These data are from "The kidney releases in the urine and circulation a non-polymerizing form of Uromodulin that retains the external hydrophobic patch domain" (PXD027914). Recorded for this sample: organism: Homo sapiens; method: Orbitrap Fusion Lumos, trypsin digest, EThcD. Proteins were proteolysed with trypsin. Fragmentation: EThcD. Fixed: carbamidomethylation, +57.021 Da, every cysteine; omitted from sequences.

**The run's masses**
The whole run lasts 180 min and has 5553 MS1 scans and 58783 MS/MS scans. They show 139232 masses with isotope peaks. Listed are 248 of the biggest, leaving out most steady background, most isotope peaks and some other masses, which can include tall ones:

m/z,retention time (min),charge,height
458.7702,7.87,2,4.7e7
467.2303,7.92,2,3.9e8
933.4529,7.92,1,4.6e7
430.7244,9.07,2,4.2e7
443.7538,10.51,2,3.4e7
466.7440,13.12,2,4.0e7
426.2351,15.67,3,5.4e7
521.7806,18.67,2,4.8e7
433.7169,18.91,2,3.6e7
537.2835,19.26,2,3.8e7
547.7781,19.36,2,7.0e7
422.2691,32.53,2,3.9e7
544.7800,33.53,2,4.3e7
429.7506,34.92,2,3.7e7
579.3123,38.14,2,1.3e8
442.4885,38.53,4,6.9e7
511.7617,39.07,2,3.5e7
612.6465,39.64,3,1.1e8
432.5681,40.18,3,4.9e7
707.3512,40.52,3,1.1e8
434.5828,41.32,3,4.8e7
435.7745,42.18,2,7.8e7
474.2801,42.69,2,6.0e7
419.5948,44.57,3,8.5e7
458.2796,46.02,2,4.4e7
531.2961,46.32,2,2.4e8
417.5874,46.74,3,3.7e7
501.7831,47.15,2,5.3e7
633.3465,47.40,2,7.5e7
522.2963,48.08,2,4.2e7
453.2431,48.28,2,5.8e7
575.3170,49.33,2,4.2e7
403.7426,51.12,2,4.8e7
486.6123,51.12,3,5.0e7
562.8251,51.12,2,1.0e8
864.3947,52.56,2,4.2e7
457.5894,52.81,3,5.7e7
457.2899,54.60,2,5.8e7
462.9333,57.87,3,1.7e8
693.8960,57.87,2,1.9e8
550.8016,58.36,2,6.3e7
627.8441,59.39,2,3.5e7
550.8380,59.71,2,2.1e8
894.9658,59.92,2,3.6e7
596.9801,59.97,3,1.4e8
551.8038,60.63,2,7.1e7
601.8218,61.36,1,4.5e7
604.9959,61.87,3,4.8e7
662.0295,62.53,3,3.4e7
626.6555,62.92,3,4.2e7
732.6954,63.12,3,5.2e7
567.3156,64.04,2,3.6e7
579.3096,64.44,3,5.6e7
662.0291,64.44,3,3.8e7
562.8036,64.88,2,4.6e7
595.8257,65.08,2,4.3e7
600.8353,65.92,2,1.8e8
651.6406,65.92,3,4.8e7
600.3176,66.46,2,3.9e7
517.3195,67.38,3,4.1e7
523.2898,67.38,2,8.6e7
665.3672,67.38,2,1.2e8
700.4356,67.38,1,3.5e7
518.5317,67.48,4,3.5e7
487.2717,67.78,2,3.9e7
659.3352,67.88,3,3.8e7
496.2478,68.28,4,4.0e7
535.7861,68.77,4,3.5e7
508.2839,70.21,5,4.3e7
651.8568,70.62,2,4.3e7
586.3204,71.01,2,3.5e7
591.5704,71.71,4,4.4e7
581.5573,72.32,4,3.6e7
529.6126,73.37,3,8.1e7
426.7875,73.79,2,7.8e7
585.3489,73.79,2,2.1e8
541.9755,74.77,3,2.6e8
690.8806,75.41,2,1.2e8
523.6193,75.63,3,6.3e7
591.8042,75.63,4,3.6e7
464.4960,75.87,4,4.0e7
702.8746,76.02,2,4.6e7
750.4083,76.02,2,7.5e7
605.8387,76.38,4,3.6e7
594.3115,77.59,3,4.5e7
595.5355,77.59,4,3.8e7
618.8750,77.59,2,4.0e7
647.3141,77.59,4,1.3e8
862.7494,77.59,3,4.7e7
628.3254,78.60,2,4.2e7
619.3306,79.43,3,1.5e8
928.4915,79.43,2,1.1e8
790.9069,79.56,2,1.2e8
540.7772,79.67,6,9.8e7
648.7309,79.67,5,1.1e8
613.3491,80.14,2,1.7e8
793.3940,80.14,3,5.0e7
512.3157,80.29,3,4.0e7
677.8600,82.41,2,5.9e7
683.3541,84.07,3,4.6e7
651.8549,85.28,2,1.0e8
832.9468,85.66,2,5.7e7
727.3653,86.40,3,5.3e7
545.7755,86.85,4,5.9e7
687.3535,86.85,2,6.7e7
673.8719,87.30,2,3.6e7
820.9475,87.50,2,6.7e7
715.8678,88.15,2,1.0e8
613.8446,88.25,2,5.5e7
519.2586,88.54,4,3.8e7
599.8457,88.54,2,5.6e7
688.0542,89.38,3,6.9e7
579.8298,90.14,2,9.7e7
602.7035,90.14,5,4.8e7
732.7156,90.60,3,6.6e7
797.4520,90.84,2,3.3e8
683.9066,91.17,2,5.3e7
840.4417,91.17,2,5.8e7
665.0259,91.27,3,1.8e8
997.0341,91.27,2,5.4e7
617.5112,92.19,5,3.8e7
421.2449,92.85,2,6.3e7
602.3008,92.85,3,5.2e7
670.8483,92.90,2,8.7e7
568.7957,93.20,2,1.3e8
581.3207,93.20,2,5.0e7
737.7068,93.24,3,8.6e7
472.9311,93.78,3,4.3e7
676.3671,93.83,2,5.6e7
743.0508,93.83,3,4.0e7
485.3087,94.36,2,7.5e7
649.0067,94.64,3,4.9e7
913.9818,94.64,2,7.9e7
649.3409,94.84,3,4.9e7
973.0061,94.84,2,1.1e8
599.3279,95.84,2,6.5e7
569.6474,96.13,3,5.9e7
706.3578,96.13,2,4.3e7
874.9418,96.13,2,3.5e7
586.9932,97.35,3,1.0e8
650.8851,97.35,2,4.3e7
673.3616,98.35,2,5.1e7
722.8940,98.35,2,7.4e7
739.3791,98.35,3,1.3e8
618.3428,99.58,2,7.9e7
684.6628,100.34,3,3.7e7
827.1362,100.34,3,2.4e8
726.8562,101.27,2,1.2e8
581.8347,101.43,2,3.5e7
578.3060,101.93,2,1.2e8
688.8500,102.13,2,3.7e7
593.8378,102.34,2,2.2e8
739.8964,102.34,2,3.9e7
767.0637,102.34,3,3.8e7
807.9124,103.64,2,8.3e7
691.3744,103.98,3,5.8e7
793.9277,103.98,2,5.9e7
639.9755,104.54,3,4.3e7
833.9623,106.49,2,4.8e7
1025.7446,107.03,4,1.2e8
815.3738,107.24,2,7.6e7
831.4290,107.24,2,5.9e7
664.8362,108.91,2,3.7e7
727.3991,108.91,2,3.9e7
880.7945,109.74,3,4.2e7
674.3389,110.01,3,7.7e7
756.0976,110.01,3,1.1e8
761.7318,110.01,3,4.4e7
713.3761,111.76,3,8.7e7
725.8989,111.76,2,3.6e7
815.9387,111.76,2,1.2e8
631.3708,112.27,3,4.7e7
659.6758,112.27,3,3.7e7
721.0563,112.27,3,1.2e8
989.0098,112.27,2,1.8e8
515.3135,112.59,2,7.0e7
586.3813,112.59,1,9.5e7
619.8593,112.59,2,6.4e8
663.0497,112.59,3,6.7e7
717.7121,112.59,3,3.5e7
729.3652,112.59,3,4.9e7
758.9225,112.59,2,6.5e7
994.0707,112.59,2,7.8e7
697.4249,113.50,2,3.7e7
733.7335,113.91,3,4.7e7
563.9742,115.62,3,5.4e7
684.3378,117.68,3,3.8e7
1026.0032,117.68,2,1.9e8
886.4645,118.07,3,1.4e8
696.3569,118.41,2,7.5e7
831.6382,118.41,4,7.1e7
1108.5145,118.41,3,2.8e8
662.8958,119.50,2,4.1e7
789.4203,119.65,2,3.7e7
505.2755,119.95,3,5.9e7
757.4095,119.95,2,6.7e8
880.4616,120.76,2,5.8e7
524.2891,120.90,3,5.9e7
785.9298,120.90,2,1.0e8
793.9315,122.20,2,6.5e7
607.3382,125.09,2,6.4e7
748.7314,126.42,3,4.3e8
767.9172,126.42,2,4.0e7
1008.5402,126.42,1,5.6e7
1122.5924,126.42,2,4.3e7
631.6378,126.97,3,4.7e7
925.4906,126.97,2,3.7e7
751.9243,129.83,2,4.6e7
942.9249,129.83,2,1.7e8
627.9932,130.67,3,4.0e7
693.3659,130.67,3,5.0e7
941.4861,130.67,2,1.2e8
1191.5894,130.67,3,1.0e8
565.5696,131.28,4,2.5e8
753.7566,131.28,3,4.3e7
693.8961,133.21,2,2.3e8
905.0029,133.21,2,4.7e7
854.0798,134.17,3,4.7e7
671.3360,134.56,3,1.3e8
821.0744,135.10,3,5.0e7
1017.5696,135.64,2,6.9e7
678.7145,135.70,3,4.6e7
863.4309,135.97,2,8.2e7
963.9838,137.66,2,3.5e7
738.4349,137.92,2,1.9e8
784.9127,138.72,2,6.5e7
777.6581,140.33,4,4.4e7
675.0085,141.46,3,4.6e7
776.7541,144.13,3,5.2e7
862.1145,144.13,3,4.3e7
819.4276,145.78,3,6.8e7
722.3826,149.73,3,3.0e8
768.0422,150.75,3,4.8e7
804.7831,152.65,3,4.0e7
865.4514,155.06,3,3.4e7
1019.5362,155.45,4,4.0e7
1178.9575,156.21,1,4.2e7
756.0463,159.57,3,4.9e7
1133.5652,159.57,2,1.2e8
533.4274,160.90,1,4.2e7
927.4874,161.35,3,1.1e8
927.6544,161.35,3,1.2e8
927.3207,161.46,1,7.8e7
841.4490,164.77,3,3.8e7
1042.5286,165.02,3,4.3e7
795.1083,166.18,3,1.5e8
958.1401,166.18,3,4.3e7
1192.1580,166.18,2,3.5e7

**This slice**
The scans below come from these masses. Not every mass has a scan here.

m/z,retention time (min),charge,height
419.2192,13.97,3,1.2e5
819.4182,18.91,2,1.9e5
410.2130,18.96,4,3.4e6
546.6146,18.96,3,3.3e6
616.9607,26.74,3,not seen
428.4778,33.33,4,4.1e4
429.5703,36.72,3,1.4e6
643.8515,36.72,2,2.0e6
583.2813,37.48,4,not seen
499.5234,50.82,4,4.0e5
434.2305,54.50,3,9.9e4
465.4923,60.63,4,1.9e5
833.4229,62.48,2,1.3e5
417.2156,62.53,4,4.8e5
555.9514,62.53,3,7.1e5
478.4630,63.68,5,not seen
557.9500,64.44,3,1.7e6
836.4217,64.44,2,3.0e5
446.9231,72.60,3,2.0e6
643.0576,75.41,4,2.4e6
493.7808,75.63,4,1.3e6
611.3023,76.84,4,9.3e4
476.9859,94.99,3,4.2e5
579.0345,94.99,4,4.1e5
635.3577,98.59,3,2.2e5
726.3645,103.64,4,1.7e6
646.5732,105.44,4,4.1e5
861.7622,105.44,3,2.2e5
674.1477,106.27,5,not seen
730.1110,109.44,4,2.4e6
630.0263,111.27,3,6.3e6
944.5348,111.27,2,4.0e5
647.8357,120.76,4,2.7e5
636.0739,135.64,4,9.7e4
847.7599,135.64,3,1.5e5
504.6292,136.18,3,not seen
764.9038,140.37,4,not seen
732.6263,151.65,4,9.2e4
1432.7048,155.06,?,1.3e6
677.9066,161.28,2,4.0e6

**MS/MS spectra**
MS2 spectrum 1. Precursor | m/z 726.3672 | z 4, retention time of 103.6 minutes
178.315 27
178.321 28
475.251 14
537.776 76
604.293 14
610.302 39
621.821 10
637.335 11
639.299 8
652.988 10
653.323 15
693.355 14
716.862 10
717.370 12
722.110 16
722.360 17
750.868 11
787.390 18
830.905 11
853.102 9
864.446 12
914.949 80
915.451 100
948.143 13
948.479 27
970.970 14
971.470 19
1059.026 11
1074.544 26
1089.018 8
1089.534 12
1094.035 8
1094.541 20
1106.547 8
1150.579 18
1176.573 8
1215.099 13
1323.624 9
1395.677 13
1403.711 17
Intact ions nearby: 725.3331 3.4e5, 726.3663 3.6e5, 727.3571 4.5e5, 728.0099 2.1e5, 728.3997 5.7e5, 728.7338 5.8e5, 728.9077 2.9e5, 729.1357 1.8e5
Peak assignments:
637.335  y13²⁺
830.905  y18²⁺
914.949  y20²⁺
610.302  y20³⁺
652.988  y21³⁺
787.390  z7
693.355  z15²⁺
750.868  z16²⁺
970.970  z21²⁺
1094.035  z23²⁺
1150.579  z24²⁺
1215.099  z25²⁺
853.102  z26³⁺
1074.544  b9
537.776  b9²⁺
621.821  b11²⁺
475.251  c4
604.293  c5
717.370  c6
864.446  c7
1403.711  c13
1059.026  c22²⁺
1094.541  c23²⁺
722.110  precursor-NH3⁴⁺
653.323  y21³⁺ isotope
722.360  precursor-NH3⁴⁺ isotope
915.451  y20²⁺ isotope
971.470  z21²⁺ isotope
Putative IDs:
- DDVKELFVQPASGDAGTAVGAAAYVSHAR, probability 90%

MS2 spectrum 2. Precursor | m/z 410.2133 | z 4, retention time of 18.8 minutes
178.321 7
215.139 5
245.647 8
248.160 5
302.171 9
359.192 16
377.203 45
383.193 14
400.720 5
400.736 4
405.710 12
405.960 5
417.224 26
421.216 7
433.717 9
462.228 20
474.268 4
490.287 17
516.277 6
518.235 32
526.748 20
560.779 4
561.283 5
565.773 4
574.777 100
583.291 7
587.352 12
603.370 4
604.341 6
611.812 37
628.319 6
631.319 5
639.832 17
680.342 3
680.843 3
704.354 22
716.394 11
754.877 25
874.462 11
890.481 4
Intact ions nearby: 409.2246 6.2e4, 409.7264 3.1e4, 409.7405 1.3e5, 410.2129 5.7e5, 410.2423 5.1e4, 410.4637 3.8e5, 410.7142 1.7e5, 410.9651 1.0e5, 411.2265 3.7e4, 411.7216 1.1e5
Peak assignments:
248.160  y2
377.203  y3
490.287  y4
245.647  y4²⁺
603.370  y5
890.481  y8
474.268  z4
587.352  z5
716.394  z6
874.462  z8
611.812  z11²⁺
680.342  z12²⁺
518.235  b9²⁺
574.777  b10²⁺
631.319  b11²⁺
421.216  b11³⁺
417.224  c3
628.319  c5
383.193  c6²⁺
433.717  c7²⁺
462.228  c8²⁺
526.748  c9²⁺
583.291  c10²⁺
639.832  c11²⁺
704.354  c12²⁺
754.877  c13²⁺
359.192  y3-H2O
565.773  b10-H2O²⁺
405.710  precursor-H2O⁴⁺
405.960  precursor-H2O⁴⁺ isotope
680.843  z12²⁺ isotope
Putative IDs:
- VYHNPHTGELIETK, probability 99%

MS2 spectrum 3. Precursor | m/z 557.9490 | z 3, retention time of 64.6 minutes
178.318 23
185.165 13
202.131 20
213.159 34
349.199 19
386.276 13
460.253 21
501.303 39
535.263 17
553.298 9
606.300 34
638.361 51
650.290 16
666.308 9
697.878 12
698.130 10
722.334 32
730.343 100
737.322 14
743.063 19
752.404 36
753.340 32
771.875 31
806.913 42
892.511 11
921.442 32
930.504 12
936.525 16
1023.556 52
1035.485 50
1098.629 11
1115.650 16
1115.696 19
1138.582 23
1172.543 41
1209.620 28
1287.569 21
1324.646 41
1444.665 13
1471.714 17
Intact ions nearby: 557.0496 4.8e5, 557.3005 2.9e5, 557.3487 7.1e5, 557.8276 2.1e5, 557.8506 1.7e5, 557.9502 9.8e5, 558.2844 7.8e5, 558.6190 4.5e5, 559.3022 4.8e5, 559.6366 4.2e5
Peak assignments:
666.308  y6
753.340  y7
730.343  y14²⁺
202.131  z2
349.199  z3
535.263  z5
650.290  z6
737.322  z7
921.442  z9
1035.485  z10
1172.543  z11
1287.569  z12
722.334  z14²⁺
213.159  b2
460.253  b9²⁺
386.276  c4
501.303  c5
638.361  c6
752.404  c7
936.525  c9
1023.556  c10
1138.582  c11
1209.620  c12
1324.646  c13
1471.714  c14
771.875  c15²⁺
1444.665  z14+H
185.165  a2
Putative IDs:
- IVGVDHNAISDADFAK, probability 98%

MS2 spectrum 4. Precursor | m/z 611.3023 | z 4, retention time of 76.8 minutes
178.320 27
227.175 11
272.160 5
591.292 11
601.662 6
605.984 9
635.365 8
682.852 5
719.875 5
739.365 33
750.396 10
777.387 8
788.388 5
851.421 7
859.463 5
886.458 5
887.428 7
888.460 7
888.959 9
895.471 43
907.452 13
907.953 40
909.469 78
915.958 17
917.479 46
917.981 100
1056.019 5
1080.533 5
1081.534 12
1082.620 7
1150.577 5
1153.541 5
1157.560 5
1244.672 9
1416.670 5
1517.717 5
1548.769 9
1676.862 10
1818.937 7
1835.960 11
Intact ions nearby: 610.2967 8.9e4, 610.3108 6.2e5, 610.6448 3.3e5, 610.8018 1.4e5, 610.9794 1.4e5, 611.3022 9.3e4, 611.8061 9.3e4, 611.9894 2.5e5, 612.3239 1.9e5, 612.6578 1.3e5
Peak assignments: nothing assigned
Putative IDs: no reliable match

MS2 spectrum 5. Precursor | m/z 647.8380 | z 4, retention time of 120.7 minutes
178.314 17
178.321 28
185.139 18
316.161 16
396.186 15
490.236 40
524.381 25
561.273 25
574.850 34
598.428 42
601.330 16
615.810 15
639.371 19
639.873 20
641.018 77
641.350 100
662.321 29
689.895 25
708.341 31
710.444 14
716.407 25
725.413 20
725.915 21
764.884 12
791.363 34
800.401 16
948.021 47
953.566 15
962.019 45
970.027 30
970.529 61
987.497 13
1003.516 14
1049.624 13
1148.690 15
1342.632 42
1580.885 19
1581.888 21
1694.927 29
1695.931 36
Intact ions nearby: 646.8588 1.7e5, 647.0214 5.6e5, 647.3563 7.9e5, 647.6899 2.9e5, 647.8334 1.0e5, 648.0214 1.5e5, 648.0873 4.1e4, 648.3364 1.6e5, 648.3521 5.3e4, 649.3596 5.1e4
Peak assignments:
601.330  y5
1694.927  z14+H
1695.931  z14+H isotope
Putative IDs:
- IEAMFEASRPHYLIDTITDLPR, probability 25%
- something unlisted, probability 75%
Likely also present: LLLAIGEPELVETANNSR, 3+, precursor 647.02. Ions: y4 490.236, b5 524.381, y5 561.273, y6 662.321, b7 710.444, y7 791.363, y9 1003.516, b10 1049.624, b11 1148.690

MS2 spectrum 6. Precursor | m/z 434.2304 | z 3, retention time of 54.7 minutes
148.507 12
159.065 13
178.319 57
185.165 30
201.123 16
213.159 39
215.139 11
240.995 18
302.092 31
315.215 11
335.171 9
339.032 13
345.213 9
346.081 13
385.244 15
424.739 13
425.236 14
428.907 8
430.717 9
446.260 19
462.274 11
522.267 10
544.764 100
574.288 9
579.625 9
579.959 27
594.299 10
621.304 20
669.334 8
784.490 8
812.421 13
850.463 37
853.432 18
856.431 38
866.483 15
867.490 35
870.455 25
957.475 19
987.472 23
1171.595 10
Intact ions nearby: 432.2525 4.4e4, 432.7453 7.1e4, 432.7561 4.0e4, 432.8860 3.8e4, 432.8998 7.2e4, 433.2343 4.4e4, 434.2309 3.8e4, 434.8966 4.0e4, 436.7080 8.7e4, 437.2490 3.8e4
Peak assignments:
462.274  y4
544.764  y10²⁺
594.299  y11²⁺
315.215  z3
957.475  z9
213.159  b2
345.213  c3
446.260  c4
856.431  c8
987.472  c9
1171.595  c11
185.165  a2
Putative IDs:
- LVDTMAAHMALK, probability 99%

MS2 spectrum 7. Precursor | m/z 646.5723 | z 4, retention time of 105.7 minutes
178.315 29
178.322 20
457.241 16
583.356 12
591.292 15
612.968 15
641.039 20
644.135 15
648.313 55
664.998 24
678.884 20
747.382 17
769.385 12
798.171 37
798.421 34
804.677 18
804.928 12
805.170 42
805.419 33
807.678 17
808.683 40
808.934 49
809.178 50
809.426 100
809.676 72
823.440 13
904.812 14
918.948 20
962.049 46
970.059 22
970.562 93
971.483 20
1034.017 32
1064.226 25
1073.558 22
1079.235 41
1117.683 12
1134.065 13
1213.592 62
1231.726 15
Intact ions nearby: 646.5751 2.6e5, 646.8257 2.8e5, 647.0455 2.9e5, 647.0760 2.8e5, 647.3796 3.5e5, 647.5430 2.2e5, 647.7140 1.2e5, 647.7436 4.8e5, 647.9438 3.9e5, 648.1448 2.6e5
Peak assignments:
591.292  y5
648.313  y6
747.382  y7
1134.065  z20²⁺
918.948  b15²⁺
612.968  b15³⁺
664.998  b17³⁺
1034.017  c18²⁺
1213.592  c21²⁺
Putative IDs:
- HYEIIFLVHPDQSEQVGGMVER, probability 90%

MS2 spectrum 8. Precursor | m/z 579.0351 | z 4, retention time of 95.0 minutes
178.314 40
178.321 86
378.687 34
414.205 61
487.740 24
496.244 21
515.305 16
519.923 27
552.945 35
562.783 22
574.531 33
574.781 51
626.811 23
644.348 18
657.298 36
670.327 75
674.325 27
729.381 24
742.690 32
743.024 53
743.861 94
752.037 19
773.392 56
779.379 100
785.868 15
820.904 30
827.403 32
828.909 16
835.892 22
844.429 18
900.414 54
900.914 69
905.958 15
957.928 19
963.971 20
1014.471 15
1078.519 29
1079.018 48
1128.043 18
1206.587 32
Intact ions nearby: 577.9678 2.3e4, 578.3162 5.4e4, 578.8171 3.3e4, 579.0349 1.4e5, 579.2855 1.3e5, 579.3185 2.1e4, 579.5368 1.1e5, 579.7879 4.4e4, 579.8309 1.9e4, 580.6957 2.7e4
Peak assignments:
562.783  y9²⁺
626.811  y10²⁺
670.327  y11²⁺
743.861  y12²⁺
779.379  y13²⁺
519.923  y13³⁺
828.909  y14²⁺
552.945  y14³⁺
515.305  z4
644.348  z5
820.904  z14²⁺
905.958  z16²⁺
742.690  z19³⁺
657.298  b6
378.687  b7²⁺
827.403  b8
414.205  b8²⁺
487.740  b9²⁺
674.325  c6
773.392  c7
844.429  c8
1206.587  c11
835.892  c15²⁺
900.414  c16²⁺
957.928  c17²⁺
1014.471  c18²⁺
574.531  precursor-H2O⁴⁺
574.781  precursor-NH3⁴⁺
743.024  z19³⁺ isotope
900.914  c16²⁺ isotope
Putative IDs:
- AHYDGIVAFSQTDFTEDLKR, probability 99%

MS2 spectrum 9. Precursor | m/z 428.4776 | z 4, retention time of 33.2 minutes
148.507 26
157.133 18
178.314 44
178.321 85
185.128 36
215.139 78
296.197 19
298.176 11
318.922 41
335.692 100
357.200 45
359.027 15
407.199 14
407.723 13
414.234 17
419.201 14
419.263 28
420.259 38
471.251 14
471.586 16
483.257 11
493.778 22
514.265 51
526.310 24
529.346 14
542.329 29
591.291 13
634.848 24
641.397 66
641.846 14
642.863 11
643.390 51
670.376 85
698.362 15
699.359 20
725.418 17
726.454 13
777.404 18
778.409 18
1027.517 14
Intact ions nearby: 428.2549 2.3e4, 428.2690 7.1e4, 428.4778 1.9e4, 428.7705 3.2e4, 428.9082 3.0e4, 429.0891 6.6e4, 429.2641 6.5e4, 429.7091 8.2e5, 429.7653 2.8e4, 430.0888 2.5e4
Peak assignments:
493.778  y7²⁺
471.251  y11³⁺
407.723  z6²⁺
698.362  z11²⁺
1027.517  c9
514.265  c9²⁺
699.359  c12²⁺
777.404  c13²⁺
471.586  y11³⁺ isotope
Putative IDs:
- GLENPVDREEQIRR, probability 40%
- something unlisted, probability 60%

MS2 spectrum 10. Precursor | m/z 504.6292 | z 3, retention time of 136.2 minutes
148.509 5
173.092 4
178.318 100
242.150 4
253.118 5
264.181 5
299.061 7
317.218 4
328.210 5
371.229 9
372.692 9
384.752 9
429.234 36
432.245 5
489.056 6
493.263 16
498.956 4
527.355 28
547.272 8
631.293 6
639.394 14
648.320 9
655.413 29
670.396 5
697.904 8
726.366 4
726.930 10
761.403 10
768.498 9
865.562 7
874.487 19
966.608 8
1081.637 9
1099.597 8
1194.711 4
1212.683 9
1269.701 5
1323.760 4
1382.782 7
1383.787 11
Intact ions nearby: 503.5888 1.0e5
Peak assignments:
317.218  y3
527.355  y5
264.181  y5²⁺
655.413  y6
328.210  y6²⁺
768.498  y7
384.752  y7²⁺
670.396  y12²⁺
639.394  z6
865.562  z8
966.608  z9
1081.637  z10
1194.711  z11
1323.760  z12
697.904  z13²⁺
173.092  b2
631.293  b6
432.245  c4
547.272  c5
648.320  c6
761.403  c7
874.487  c8
1099.597  c10
1212.683  c11
1269.701  c12
1382.782  c13
726.366  b7-H2O
498.956  precursor-NH3³⁺
242.150  internal-LQ
1383.787  c13 isotope
Putative IDs:
- TAELDTLLQPLGIK, probability 99%

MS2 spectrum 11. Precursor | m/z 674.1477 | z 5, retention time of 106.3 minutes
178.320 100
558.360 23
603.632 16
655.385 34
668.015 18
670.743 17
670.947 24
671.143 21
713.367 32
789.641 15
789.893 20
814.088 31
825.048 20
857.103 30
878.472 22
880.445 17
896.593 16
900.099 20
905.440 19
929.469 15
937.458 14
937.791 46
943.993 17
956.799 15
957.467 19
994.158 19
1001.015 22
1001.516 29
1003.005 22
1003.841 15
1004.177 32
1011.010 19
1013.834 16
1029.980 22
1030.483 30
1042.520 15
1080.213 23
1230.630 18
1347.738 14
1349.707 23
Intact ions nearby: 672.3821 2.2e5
Peak assignments:
929.469  z8
1230.630  z11
1029.980  z18²⁺
937.458  z24³⁺
994.158  z26³⁺
558.360  c6
896.593  c9
655.385  c12²⁺
878.472  c16²⁺
943.993  c17²⁺
1001.015  c18²⁺
713.367  c19³⁺
880.445  c24³⁺
1003.841  c27³⁺
670.743  precursor-NH3⁵⁺
670.947  precursor-NH3⁵⁺ isotope
671.143  precursor-NH3⁵⁺ 2nd isotope
937.791  z24³⁺ isotope
1001.516  c18²⁺ isotope
1004.177  c27³⁺ isotope
1030.483  z18²⁺ isotope
Putative IDs:
- VLTGLGLKPEFHEYPGMNHTISEAEIQDLK, probability 90%

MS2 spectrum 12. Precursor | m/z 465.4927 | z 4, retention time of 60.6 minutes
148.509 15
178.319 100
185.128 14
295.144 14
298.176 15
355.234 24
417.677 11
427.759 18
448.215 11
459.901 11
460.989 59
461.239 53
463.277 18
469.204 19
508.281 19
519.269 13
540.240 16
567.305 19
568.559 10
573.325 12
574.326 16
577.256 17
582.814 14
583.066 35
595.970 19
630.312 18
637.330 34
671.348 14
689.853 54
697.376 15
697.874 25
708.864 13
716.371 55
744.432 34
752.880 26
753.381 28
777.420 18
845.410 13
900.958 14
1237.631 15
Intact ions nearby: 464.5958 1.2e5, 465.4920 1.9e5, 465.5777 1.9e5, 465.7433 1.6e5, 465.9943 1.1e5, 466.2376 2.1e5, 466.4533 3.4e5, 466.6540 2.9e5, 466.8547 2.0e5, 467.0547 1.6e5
Peak assignments:
519.269  z4
508.281  z8²⁺
630.312  z10²⁺
716.371  c6
845.410  c7
671.348  c11²⁺
752.880  c12²⁺
460.989  precursor-H2O⁴⁺
461.239  precursor-NH3⁴⁺
753.381  c12²⁺ isotope
Putative IDs:
- QALDRDEFVLHYQPK, probability 90%

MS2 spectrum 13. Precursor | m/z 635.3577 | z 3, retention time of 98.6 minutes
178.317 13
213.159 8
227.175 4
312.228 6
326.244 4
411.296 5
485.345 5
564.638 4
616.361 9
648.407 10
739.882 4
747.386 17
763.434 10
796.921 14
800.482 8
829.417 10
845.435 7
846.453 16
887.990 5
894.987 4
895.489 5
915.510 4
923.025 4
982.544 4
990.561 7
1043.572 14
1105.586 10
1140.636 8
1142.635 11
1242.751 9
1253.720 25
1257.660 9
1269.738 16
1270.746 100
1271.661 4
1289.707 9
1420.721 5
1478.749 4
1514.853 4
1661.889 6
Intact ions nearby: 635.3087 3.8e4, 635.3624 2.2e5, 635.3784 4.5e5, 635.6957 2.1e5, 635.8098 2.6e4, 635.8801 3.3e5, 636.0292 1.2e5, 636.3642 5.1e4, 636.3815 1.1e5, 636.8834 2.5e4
Peak assignments:
747.386  y13²⁺
796.921  y14²⁺
846.453  y15²⁺
564.638  y15³⁺
616.361  z5
800.482  z7
915.510  z8
1142.635  z10
1257.660  z11
1420.721  z12
894.987  z16²⁺
213.159  b2
312.228  b3
411.296  b4
485.345  c5
648.407  c6
763.434  c7
990.561  c9
1105.586  c10
1289.707  c12
1514.853  c14
1661.889  c15
887.990  c16²⁺
1140.636  y10-H2O
1478.749  z13+H
895.489  z16²⁺ isotope
Putative IDs:
- VLVVGYDNIDAIKPM(+15.99)LK, probability 99%
Likely also present: LLVVEDEALLR, 2+, precursor 635.37. Ions: b2 227.175, b3 326.244, y7 845.435, b9 982.544, y9 1043.572

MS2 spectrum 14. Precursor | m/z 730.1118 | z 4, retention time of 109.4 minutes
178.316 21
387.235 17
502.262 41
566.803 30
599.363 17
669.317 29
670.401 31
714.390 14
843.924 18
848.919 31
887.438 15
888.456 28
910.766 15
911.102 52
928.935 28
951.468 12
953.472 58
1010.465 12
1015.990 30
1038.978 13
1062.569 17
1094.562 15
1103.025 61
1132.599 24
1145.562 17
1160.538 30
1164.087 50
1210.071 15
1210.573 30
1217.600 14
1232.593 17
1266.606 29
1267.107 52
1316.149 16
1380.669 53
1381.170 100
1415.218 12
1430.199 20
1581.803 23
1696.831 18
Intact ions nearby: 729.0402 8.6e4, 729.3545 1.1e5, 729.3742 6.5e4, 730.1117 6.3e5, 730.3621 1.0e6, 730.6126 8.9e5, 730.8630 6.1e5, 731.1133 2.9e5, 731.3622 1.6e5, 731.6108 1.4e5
Peak assignments:
599.363  z5
714.390  z6
1062.569  z9
669.317  z11²⁺
843.924  z14²⁺
887.438  z15²⁺
951.468  z17²⁺
1015.990  z18²⁺
911.102  z24³⁺
387.235  c4
502.262  c5
888.456  c8
1145.562  c11
1232.593  c12
1581.803  c15
1696.831  c16
848.919  c16²⁺
928.935  c17²⁺
1010.465  c18²⁺
1038.978  c19²⁺
1103.025  c20²⁺
1160.538  c21²⁺
1210.071  c22²⁺
1266.606  c23²⁺
1316.149  c24²⁺
1380.669  c25²⁺
1210.573  c22²⁺ isotope
1267.107  c23²⁺ isotope
1381.170  c25²⁺ isotope
Putative IDs:
- LGAQDCLLEAGSLVHDCYGKDVIVER, probability 99%

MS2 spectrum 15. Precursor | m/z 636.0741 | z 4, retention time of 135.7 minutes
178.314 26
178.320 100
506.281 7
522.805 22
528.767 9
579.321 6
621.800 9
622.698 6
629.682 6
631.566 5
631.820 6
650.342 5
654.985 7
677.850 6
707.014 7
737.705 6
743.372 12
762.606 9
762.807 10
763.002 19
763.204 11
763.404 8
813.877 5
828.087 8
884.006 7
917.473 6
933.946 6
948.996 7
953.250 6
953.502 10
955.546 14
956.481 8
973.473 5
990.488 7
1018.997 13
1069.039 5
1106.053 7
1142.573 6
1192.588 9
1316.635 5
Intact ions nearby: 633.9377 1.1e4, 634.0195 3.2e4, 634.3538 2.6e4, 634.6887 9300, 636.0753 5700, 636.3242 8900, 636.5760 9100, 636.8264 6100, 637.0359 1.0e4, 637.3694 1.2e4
Peak assignments:
579.321  y5
650.342  y12²⁺
743.372  y14²⁺
506.281  z4
677.850  z13²⁺
528.767  b10²⁺
621.800  b12²⁺
654.985  b19³⁺
707.014  b21³⁺
1316.635  c13
933.946  c18²⁺
990.488  c19²⁺
1018.997  c20²⁺
1192.588  c23²⁺
973.473  c9-H
631.566  precursor-H2O⁴⁺
631.820  precursor-H2O⁴⁺ isotope
Putative IDs:
- SDLDALRDAVDAGDGHQLLGVFTR, probability 90%

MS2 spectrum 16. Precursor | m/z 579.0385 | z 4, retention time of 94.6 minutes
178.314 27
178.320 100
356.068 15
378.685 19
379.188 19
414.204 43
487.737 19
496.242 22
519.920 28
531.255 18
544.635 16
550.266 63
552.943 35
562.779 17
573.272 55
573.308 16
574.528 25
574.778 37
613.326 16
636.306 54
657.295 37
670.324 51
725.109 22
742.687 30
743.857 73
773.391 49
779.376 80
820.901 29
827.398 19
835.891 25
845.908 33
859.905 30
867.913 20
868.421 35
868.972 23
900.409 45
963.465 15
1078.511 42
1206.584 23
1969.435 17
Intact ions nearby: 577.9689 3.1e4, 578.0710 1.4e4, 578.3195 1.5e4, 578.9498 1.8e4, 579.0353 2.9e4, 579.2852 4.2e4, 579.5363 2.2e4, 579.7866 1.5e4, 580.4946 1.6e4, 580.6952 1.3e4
The same precursor as scan 8 and at about the same time. Shared peaks include scan 8's y9²⁺, y11²⁺, y12²⁺, y13²⁺, y13³⁺, y14³⁺, z14²⁺ and z19³⁺.
Peak assignments:
562.779  y9²⁺
670.324  y11²⁺
743.857  y12²⁺
496.242  y12³⁺
779.376  y13²⁺
519.920  y13³⁺
552.943  y14³⁺
820.901  z14²⁺
963.465  z17²⁺
742.687  z19³⁺
657.295  b6
378.685  b7²⁺
827.398  b8
414.204  b8²⁺
487.737  b9²⁺
531.255  b10²⁺
773.391  c7
1206.584  c11
835.891  c15²⁺
900.409  c16²⁺
574.528  precursor-H2O⁴⁺
574.778  precursor-NH3⁴⁺
Putative IDs:
- AHYDGIVAFSQTDFTEDLKR, probability 90%

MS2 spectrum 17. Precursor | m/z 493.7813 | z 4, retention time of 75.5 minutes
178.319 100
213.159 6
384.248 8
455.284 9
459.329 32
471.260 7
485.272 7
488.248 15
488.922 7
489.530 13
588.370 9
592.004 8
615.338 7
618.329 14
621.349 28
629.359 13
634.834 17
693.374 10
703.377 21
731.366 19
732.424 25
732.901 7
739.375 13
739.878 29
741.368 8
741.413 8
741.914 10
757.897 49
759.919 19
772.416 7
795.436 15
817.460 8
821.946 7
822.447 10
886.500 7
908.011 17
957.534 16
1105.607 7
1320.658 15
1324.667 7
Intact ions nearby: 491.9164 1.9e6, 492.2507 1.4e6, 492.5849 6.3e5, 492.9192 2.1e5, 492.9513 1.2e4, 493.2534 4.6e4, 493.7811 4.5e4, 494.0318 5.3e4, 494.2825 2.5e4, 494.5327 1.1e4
Peak assignments:
629.359  y12²⁺
384.248  z3
455.284  z4
621.349  z12²⁺
693.374  z14²⁺
757.897  z15²⁺
821.946  z16²⁺
772.416  b8
459.329  c4
588.370  c5
732.424  c7
886.500  c9
957.534  c10
703.377  c14²⁺
759.919  c15²⁺
795.436  c16²⁺
908.011  c18²⁺
822.447  z16²⁺ isotope
Putative IDs:
- ISIKESGGPAFFPGLAKPR, probability 99%

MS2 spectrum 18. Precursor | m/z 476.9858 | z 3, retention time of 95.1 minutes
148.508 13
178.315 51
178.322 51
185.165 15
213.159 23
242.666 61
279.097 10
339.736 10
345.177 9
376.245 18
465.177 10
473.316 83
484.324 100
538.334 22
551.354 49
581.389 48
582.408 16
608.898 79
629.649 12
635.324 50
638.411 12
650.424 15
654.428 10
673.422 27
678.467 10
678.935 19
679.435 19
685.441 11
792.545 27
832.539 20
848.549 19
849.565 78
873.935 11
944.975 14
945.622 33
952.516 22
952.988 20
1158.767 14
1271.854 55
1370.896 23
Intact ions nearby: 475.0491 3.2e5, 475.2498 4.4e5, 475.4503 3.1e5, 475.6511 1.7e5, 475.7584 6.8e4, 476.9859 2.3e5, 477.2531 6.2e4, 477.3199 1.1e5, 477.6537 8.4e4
Peak assignments:
484.324  y4
242.666  y4²⁺
654.428  y6
376.245  y7²⁺
608.898  y11²⁺
581.389  z5
638.411  z6
848.549  z8
551.354  z10²⁺
650.424  z12²⁺
213.159  b2
678.467  b6
339.736  b6²⁺
832.539  b8
945.622  b9
473.316  b9²⁺
582.408  c5
792.545  c7
849.565  c8
1158.767  c11
1271.854  c12
185.165  a2
Putative IDs:
- LVVRPLPGLPVIR, probability 99%

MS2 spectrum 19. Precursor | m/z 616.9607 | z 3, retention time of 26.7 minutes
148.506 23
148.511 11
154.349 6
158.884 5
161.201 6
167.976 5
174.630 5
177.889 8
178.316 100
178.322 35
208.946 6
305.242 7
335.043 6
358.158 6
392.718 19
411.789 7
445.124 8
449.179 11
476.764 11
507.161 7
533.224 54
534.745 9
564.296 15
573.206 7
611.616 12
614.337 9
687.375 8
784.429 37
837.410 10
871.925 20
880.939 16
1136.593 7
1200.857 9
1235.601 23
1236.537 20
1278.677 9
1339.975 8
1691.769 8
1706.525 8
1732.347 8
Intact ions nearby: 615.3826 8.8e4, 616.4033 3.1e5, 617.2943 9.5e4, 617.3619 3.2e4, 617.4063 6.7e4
Peak assignments:
687.375  y6
784.429  y7
392.718  y7²⁺
476.764  y9²⁺
614.337  z5
449.179  b8²⁺
533.224  b10²⁺
573.206  c4
1236.537  c12
1691.769  c16
1278.677  z13+H
Putative IDs:
- CEEHAAAQPAPGEVQVR, probability 90%

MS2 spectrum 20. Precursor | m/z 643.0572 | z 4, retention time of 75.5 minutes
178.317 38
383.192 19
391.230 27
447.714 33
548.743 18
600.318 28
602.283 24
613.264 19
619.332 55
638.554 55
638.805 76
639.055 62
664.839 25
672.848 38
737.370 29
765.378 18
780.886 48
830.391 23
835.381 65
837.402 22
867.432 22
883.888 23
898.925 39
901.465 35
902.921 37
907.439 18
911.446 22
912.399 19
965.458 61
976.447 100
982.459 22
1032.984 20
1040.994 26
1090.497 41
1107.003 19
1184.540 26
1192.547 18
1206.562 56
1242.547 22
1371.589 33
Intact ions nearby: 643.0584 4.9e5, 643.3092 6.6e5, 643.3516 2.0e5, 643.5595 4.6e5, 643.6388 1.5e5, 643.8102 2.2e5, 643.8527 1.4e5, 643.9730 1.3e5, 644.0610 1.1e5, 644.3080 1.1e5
Peak assignments: nothing assigned
Putative IDs: none found

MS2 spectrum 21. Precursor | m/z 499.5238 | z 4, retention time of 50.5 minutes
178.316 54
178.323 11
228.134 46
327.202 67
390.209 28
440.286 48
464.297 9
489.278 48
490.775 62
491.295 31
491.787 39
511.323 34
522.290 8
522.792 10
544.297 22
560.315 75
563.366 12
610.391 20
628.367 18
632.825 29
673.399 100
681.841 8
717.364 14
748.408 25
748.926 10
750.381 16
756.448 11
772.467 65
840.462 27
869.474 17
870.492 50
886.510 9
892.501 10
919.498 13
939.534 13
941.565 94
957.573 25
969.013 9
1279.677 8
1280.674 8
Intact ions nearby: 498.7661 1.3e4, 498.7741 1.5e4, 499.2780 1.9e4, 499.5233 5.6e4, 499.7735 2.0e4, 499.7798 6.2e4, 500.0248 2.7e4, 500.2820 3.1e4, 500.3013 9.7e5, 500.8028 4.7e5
Peak assignments:
681.841  z13²⁺
717.364  z14²⁺
464.297  c4
563.366  c5
892.501  c9
840.462  c16²⁺
919.498  c18²⁺
Putative IDs:
- VLHPVAGNSMLGHVIHSAR, probability 90%
Likely also present: INVLAVNTR, 2+, precursor 500.30. Ions: b2 228.134, b3 327.202, y3 390.209, b4 440.286, y4 489.278, b5 511.323, y5 560.315, b6 610.391, y6 673.399, y7 772.467, y8 886.510

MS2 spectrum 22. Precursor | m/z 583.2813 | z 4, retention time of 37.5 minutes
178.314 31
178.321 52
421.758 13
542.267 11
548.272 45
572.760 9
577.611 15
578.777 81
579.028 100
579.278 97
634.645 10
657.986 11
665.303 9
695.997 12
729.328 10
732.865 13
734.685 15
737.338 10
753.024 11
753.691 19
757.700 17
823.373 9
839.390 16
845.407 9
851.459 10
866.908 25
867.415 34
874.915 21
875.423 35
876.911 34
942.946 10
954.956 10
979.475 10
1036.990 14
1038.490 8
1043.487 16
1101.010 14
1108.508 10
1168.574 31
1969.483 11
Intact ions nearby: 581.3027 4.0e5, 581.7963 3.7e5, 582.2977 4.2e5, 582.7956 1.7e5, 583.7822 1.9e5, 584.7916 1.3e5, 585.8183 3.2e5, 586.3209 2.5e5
Peak assignments:
839.390  y6
737.338  y12²⁺
577.611  y15³⁺
657.986  y18³⁺
734.685  y20³⁺
823.373  z6
572.760  z9²⁺
665.303  z11²⁺
729.328  z12²⁺
942.946  z17²⁺
753.024  z21³⁺
876.911  c18²⁺
954.956  c19²⁺
1101.010  c21²⁺
578.777  precursor-H2O⁴⁺
579.028  precursor-NH3⁴⁺
579.278  precursor-NH3⁴⁺ isotope
Putative IDs:
- GATEAGIASVQANSPHDERYEK, probability 99%

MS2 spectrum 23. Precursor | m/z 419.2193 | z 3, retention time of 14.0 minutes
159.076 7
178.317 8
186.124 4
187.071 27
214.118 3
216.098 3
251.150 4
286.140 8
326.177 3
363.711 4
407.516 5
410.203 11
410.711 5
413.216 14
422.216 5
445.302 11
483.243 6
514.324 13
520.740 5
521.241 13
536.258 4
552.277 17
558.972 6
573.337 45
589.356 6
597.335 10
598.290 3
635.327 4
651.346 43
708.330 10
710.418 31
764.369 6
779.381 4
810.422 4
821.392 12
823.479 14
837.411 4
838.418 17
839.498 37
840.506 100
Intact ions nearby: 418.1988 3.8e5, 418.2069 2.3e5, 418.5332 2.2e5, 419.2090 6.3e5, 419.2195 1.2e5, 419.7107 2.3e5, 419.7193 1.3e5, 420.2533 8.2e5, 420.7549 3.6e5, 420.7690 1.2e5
Peak assignments:
764.369  b7
810.422  y7-H2O
410.203  b4-H2O
422.216  b8-H2O²⁺
413.216  precursor-H2O³⁺
Putative IDs:
- QAVEQAHPFTK, probability 60%
- something unlisted, probability 40%

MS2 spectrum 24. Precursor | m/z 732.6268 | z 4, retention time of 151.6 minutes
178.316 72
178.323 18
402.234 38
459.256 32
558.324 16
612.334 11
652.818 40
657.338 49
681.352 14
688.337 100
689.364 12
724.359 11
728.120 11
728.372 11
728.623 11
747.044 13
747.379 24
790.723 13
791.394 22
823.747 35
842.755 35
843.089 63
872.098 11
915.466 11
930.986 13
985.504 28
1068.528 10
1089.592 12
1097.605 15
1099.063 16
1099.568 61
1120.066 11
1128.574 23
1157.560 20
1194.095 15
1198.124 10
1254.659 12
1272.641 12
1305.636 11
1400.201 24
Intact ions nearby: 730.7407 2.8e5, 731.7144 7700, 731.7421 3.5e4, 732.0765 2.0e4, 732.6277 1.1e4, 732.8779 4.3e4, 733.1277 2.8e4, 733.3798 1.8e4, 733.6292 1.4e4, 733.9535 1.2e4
Peak assignments:
402.234  y4
459.256  y5
558.324  y6
689.364  y7
930.986  z19²⁺
1120.066  b21²⁺
747.044  b21³⁺
790.723  b22³⁺
823.747  b23³⁺
842.755  b24³⁺
1068.528  c9
1128.574  c21²⁺
1194.095  c22²⁺
728.120  precursor-H2O⁴⁺
728.372  precursor-NH3⁴⁺
728.623  precursor-NH3⁴⁺ isotope
747.379  b21³⁺ isotope
843.089  b24³⁺ isotope
Putative IDs:
- TMDGLWLPHEKDAVGSFLGLAMVGSPAK, probability 60%
- something unlisted, probability 40%

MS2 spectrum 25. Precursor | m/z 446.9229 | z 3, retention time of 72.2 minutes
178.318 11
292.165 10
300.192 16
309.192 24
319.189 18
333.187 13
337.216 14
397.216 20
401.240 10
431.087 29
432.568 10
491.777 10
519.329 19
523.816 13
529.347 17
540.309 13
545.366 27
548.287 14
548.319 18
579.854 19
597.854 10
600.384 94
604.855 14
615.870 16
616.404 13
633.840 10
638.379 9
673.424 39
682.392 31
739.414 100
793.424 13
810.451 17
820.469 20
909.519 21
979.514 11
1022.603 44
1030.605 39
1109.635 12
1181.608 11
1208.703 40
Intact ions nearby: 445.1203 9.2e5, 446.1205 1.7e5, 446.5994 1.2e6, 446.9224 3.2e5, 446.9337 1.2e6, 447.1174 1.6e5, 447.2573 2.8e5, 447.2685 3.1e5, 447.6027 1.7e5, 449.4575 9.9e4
Peak assignments:
491.777  y8²⁺
548.319  y9²⁺
597.854  y10²⁺
540.309  z9²⁺
682.392  y6-NH3
1022.603  c9-H
Putative IDs:
- SGVLPWLRPDAK, probability 90%
Likely also present: YKLPYGAVISVK, 3+, precursor 446.60. Ions: b2 292.165, y5 545.366, y6 616.404, y7 673.424, b7 793.424

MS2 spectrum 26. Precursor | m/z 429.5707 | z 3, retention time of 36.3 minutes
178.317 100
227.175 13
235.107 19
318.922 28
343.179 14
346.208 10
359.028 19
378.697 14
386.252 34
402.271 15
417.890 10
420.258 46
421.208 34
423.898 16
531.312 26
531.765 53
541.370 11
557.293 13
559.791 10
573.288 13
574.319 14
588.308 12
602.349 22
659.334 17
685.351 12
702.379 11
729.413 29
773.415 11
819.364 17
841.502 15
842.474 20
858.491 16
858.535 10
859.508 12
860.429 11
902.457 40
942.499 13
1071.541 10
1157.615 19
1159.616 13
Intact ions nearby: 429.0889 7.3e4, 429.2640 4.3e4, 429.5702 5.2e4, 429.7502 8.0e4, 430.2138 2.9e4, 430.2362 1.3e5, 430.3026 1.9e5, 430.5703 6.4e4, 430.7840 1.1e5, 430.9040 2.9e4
Peak assignments:
402.271  y4
531.312  y5
602.349  y6
386.252  z4
942.499  z9
1071.541  z10
557.293  b5
685.351  b6
343.179  b6²⁺
378.697  b7²⁺
346.208  c3
574.319  c5
702.379  c6
773.415  c7
902.457  c8
1157.615  c11
423.898  precursor-NH3³⁺
Putative IDs:
- KAELDQAEAALK, probability 99%

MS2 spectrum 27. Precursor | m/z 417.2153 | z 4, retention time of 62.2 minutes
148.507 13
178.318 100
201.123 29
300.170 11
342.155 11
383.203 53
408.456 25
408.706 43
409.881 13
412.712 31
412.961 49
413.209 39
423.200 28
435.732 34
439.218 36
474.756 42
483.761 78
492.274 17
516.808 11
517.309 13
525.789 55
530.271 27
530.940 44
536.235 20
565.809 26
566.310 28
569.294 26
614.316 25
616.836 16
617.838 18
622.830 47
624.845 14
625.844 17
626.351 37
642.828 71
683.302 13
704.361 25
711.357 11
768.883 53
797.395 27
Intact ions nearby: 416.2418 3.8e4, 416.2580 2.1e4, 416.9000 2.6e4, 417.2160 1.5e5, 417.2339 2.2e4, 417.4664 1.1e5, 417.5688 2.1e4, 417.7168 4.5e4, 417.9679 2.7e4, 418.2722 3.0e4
Peak assignments:
439.218  y3
423.200  z3
797.395  z6
569.294  z9²⁺
642.828  z10²⁺
711.357  z11²⁺
483.761  b8²⁺
614.316  b10²⁺
409.881  b10³⁺
383.203  c3
530.271  c4
435.732  c7²⁺
492.274  c8²⁺
565.809  c9²⁺
622.830  c10²⁺
704.361  c11²⁺
768.883  c12²⁺
536.235  y4-NH3
683.302  y5-NH3
342.155  y5-NH3²⁺
474.756  b8-H2O²⁺
201.123  a2
412.712  precursor-H2O⁴⁺
412.961  precursor-NH3⁴⁺
413.209  precursor-NH3⁴⁺ isotope
566.310  c9²⁺ isotope
Putative IDs:
- EVHFRPSLFNYEK, probability 99%

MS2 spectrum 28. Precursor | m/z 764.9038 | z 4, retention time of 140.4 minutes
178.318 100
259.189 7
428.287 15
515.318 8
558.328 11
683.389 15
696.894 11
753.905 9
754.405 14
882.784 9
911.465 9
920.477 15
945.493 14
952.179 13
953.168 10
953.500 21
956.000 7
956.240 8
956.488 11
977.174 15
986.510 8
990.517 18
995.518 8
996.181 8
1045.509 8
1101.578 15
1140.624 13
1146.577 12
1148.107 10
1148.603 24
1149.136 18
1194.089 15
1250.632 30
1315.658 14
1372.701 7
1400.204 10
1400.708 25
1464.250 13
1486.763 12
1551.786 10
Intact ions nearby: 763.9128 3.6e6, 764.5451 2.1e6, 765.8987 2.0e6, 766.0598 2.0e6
Peak assignments:
945.493  y17²⁺
953.168  y25³⁺
259.189  z2
753.905  z14²⁺
990.517  z26³⁺
558.328  c5
1551.786  c13
1045.509  c18²⁺
1194.089  c21²⁺
1250.632  c22²⁺
1400.204  c25²⁺
1464.250  c26²⁺
754.405  z14²⁺ isotope
953.500  y25³⁺ isotope
1400.708  c25²⁺ isotope
Putative IDs:
- AQVIELWQQAFGYDTAHNLPSLAIDKK, probability 90%

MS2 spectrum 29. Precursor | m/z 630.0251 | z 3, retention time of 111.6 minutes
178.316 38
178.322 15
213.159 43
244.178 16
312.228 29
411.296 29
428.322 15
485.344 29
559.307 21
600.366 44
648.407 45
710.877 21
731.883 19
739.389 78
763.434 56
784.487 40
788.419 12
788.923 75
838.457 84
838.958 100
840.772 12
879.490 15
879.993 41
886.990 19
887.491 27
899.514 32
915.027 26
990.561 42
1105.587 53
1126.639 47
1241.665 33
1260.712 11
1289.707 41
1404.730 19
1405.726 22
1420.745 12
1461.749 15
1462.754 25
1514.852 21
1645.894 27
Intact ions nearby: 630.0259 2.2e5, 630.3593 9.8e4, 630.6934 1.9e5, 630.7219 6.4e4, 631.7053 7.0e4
Compared with scan 13, this peptide measures about 16.00 Da lighter. Recurring here: that scan's b4, c5, c6, c7, c9, c10, c12 and c14. Shifted by that mass, divided by the ion's charge: scan 13's c15 to 1645.894, c16²⁺ to 879.993, y13²⁺ to 739.389, y14²⁺ to 788.923, y15²⁺ to 838.457.
Peak assignments:
1420.745  y12
710.877  y12²⁺
739.389  y13²⁺
788.923  y14²⁺
838.457  y15²⁺
559.307  y15³⁺
244.178  z2
600.366  z5
784.487  z7
899.514  z8
1126.639  z10
1241.665  z11
1404.730  z12
1461.749  z13
886.990  z16²⁺
213.159  b2
312.228  b3
411.296  b4
428.322  c4
485.344  c5
648.407  c6
763.434  c7
990.561  c9
1105.587  c10
1289.707  c12
1514.852  c14
1645.894  c15
879.993  c16²⁺
1462.754  z13+H
838.958  y15²⁺ isotope
887.491  z16²⁺ isotope
1405.726  z12 isotope
Putative IDs:
- VLVVGYDNIDAIKPMLK, probability 99%

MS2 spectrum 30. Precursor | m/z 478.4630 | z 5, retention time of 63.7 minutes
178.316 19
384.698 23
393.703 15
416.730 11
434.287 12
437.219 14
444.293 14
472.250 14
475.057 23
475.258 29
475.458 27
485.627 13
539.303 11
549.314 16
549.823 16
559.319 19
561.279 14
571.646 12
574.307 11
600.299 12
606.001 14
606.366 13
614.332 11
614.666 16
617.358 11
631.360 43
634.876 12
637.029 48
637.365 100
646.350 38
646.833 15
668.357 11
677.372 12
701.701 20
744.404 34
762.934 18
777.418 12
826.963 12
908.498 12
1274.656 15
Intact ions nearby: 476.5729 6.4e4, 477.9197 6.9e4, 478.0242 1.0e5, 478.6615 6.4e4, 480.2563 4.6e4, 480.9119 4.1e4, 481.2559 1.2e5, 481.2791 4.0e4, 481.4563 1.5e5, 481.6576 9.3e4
Peak assignments:
485.627  y14³⁺
574.307  z5
549.823  z10²⁺
606.366  z11²⁺
634.876  z12²⁺
571.646  z16³⁺
614.332  z17³⁺
434.287  c3
549.314  c4
677.372  c5
561.279  c9²⁺
908.498  c16²⁺
606.001  c16³⁺
701.701  c19³⁺
744.404  c20³⁺
475.057  precursor-NH3⁵⁺
475.258  precursor-NH3⁵⁺ isotope
475.458  precursor-NH3⁵⁺ 2nd isotope
614.666  z17³⁺ isotope
Putative IDs:
- IRFDQNCGIGIKPVSLEGTKR, probability 99%

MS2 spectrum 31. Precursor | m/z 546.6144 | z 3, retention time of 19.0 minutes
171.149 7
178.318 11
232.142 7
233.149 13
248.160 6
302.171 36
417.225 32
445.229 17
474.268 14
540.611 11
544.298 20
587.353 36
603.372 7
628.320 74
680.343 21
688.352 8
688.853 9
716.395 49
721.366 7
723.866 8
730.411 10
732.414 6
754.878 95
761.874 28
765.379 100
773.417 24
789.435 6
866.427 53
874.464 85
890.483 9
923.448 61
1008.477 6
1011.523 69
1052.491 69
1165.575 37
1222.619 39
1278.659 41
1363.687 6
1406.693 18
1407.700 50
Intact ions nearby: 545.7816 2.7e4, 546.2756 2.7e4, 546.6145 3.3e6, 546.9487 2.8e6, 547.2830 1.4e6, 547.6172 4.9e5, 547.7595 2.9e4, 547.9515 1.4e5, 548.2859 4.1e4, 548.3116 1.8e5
The same neutral mass as scan 2, in a different charge state and at about the same time. Shared peaks include that scan's y2, y5, y8, z4, z5, z6, z8 and z12²⁺.
Peak assignments:
248.160  y2
603.372  y5
732.414  y6
789.435  y7
890.483  y8
688.352  y12²⁺
232.142  z2
474.268  z4
587.353  z5
716.395  z6
773.417  z7
874.464  z8
1011.523  z9
1222.619  z11
680.343  z12²⁺
761.874  z13²⁺
417.225  c3
628.320  c5
765.379  c6
866.427  c7
923.448  c8
1052.491  c9
1165.575  c10
1278.659  c11
1407.700  c12
754.878  c13²⁺
233.149  z2+H
1406.693  c12-H
540.611  precursor-H2O³⁺
688.853  y12²⁺ isotope
Putative IDs:
- VYHNPHTGELIETK, probability 99%

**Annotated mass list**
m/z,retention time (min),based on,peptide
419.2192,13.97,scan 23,QAVEQAHPFTK (uncertain)
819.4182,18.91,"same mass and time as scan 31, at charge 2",VYHNPHTGELIETK
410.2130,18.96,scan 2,VYHNPHTGELIETK
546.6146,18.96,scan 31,VYHNPHTGELIETK
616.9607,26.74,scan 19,CEEHAAAQPAPGEVQVR
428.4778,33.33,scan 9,GLENPVDREEQIRR (only a guess)
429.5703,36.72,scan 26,KAELDQAEAALK
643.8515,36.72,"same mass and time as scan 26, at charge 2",KAELDQAEAALK
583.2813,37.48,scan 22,GATEAGIASVQANSPHDERYEK
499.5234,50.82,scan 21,VLHPVAGNSMLGHVIHSAR
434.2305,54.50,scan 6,LVDTMAAHMALK
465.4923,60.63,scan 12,QALDRDEFVLHYQPK
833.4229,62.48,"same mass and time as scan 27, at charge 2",EVHFRPSLFNYEK
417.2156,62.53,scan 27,EVHFRPSLFNYEK
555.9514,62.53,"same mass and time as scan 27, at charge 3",EVHFRPSLFNYEK
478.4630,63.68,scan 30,IRFDQNCGIGIKPVSLEGTKR
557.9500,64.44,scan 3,IVGVDHNAISDADFAK
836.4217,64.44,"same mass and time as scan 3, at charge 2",IVGVDHNAISDADFAK
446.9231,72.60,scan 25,SGVLPWLRPDAK
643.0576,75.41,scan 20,no label
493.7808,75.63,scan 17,ISIKESGGPAFFPGLAKPR
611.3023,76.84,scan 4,no label
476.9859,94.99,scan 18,LVVRPLPGLPVIR
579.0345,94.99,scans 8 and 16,AHYDGIVAFSQTDFTEDLKR
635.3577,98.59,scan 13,VLVVGYDNIDAIKPM(+15.99)LK
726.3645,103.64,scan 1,DDVKELFVQPASGDAGTAVGAAAYVSHAR
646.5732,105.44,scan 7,HYEIIFLVHPDQSEQVGGMVER
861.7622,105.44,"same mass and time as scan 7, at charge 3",HYEIIFLVHPDQSEQVGGMVER
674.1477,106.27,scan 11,VLTGLGLKPEFHEYPGMNHTISEAEIQDLK
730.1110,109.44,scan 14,LGAQDCLLEAGSLVHDCYGKDVIVER
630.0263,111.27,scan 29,VLVVGYDNIDAIKPMLK
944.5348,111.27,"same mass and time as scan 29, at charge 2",VLVVGYDNIDAIKPMLK
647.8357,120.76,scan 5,IEAMFEASRPHYLIDTITDLPR (only a guess)
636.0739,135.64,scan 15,SDLDALRDAVDAGDGHQLLGVFTR
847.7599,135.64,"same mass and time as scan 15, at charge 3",SDLDALRDAVDAGDGHQLLGVFTR
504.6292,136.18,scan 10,TAELDTLLQPLGIK
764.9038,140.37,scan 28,AQVIELWQQAFGYDTAHNLPSLAIDKK
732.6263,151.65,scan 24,TMDGLWLPHEKDAVGSFLGLAMVGSPAK (uncertain)
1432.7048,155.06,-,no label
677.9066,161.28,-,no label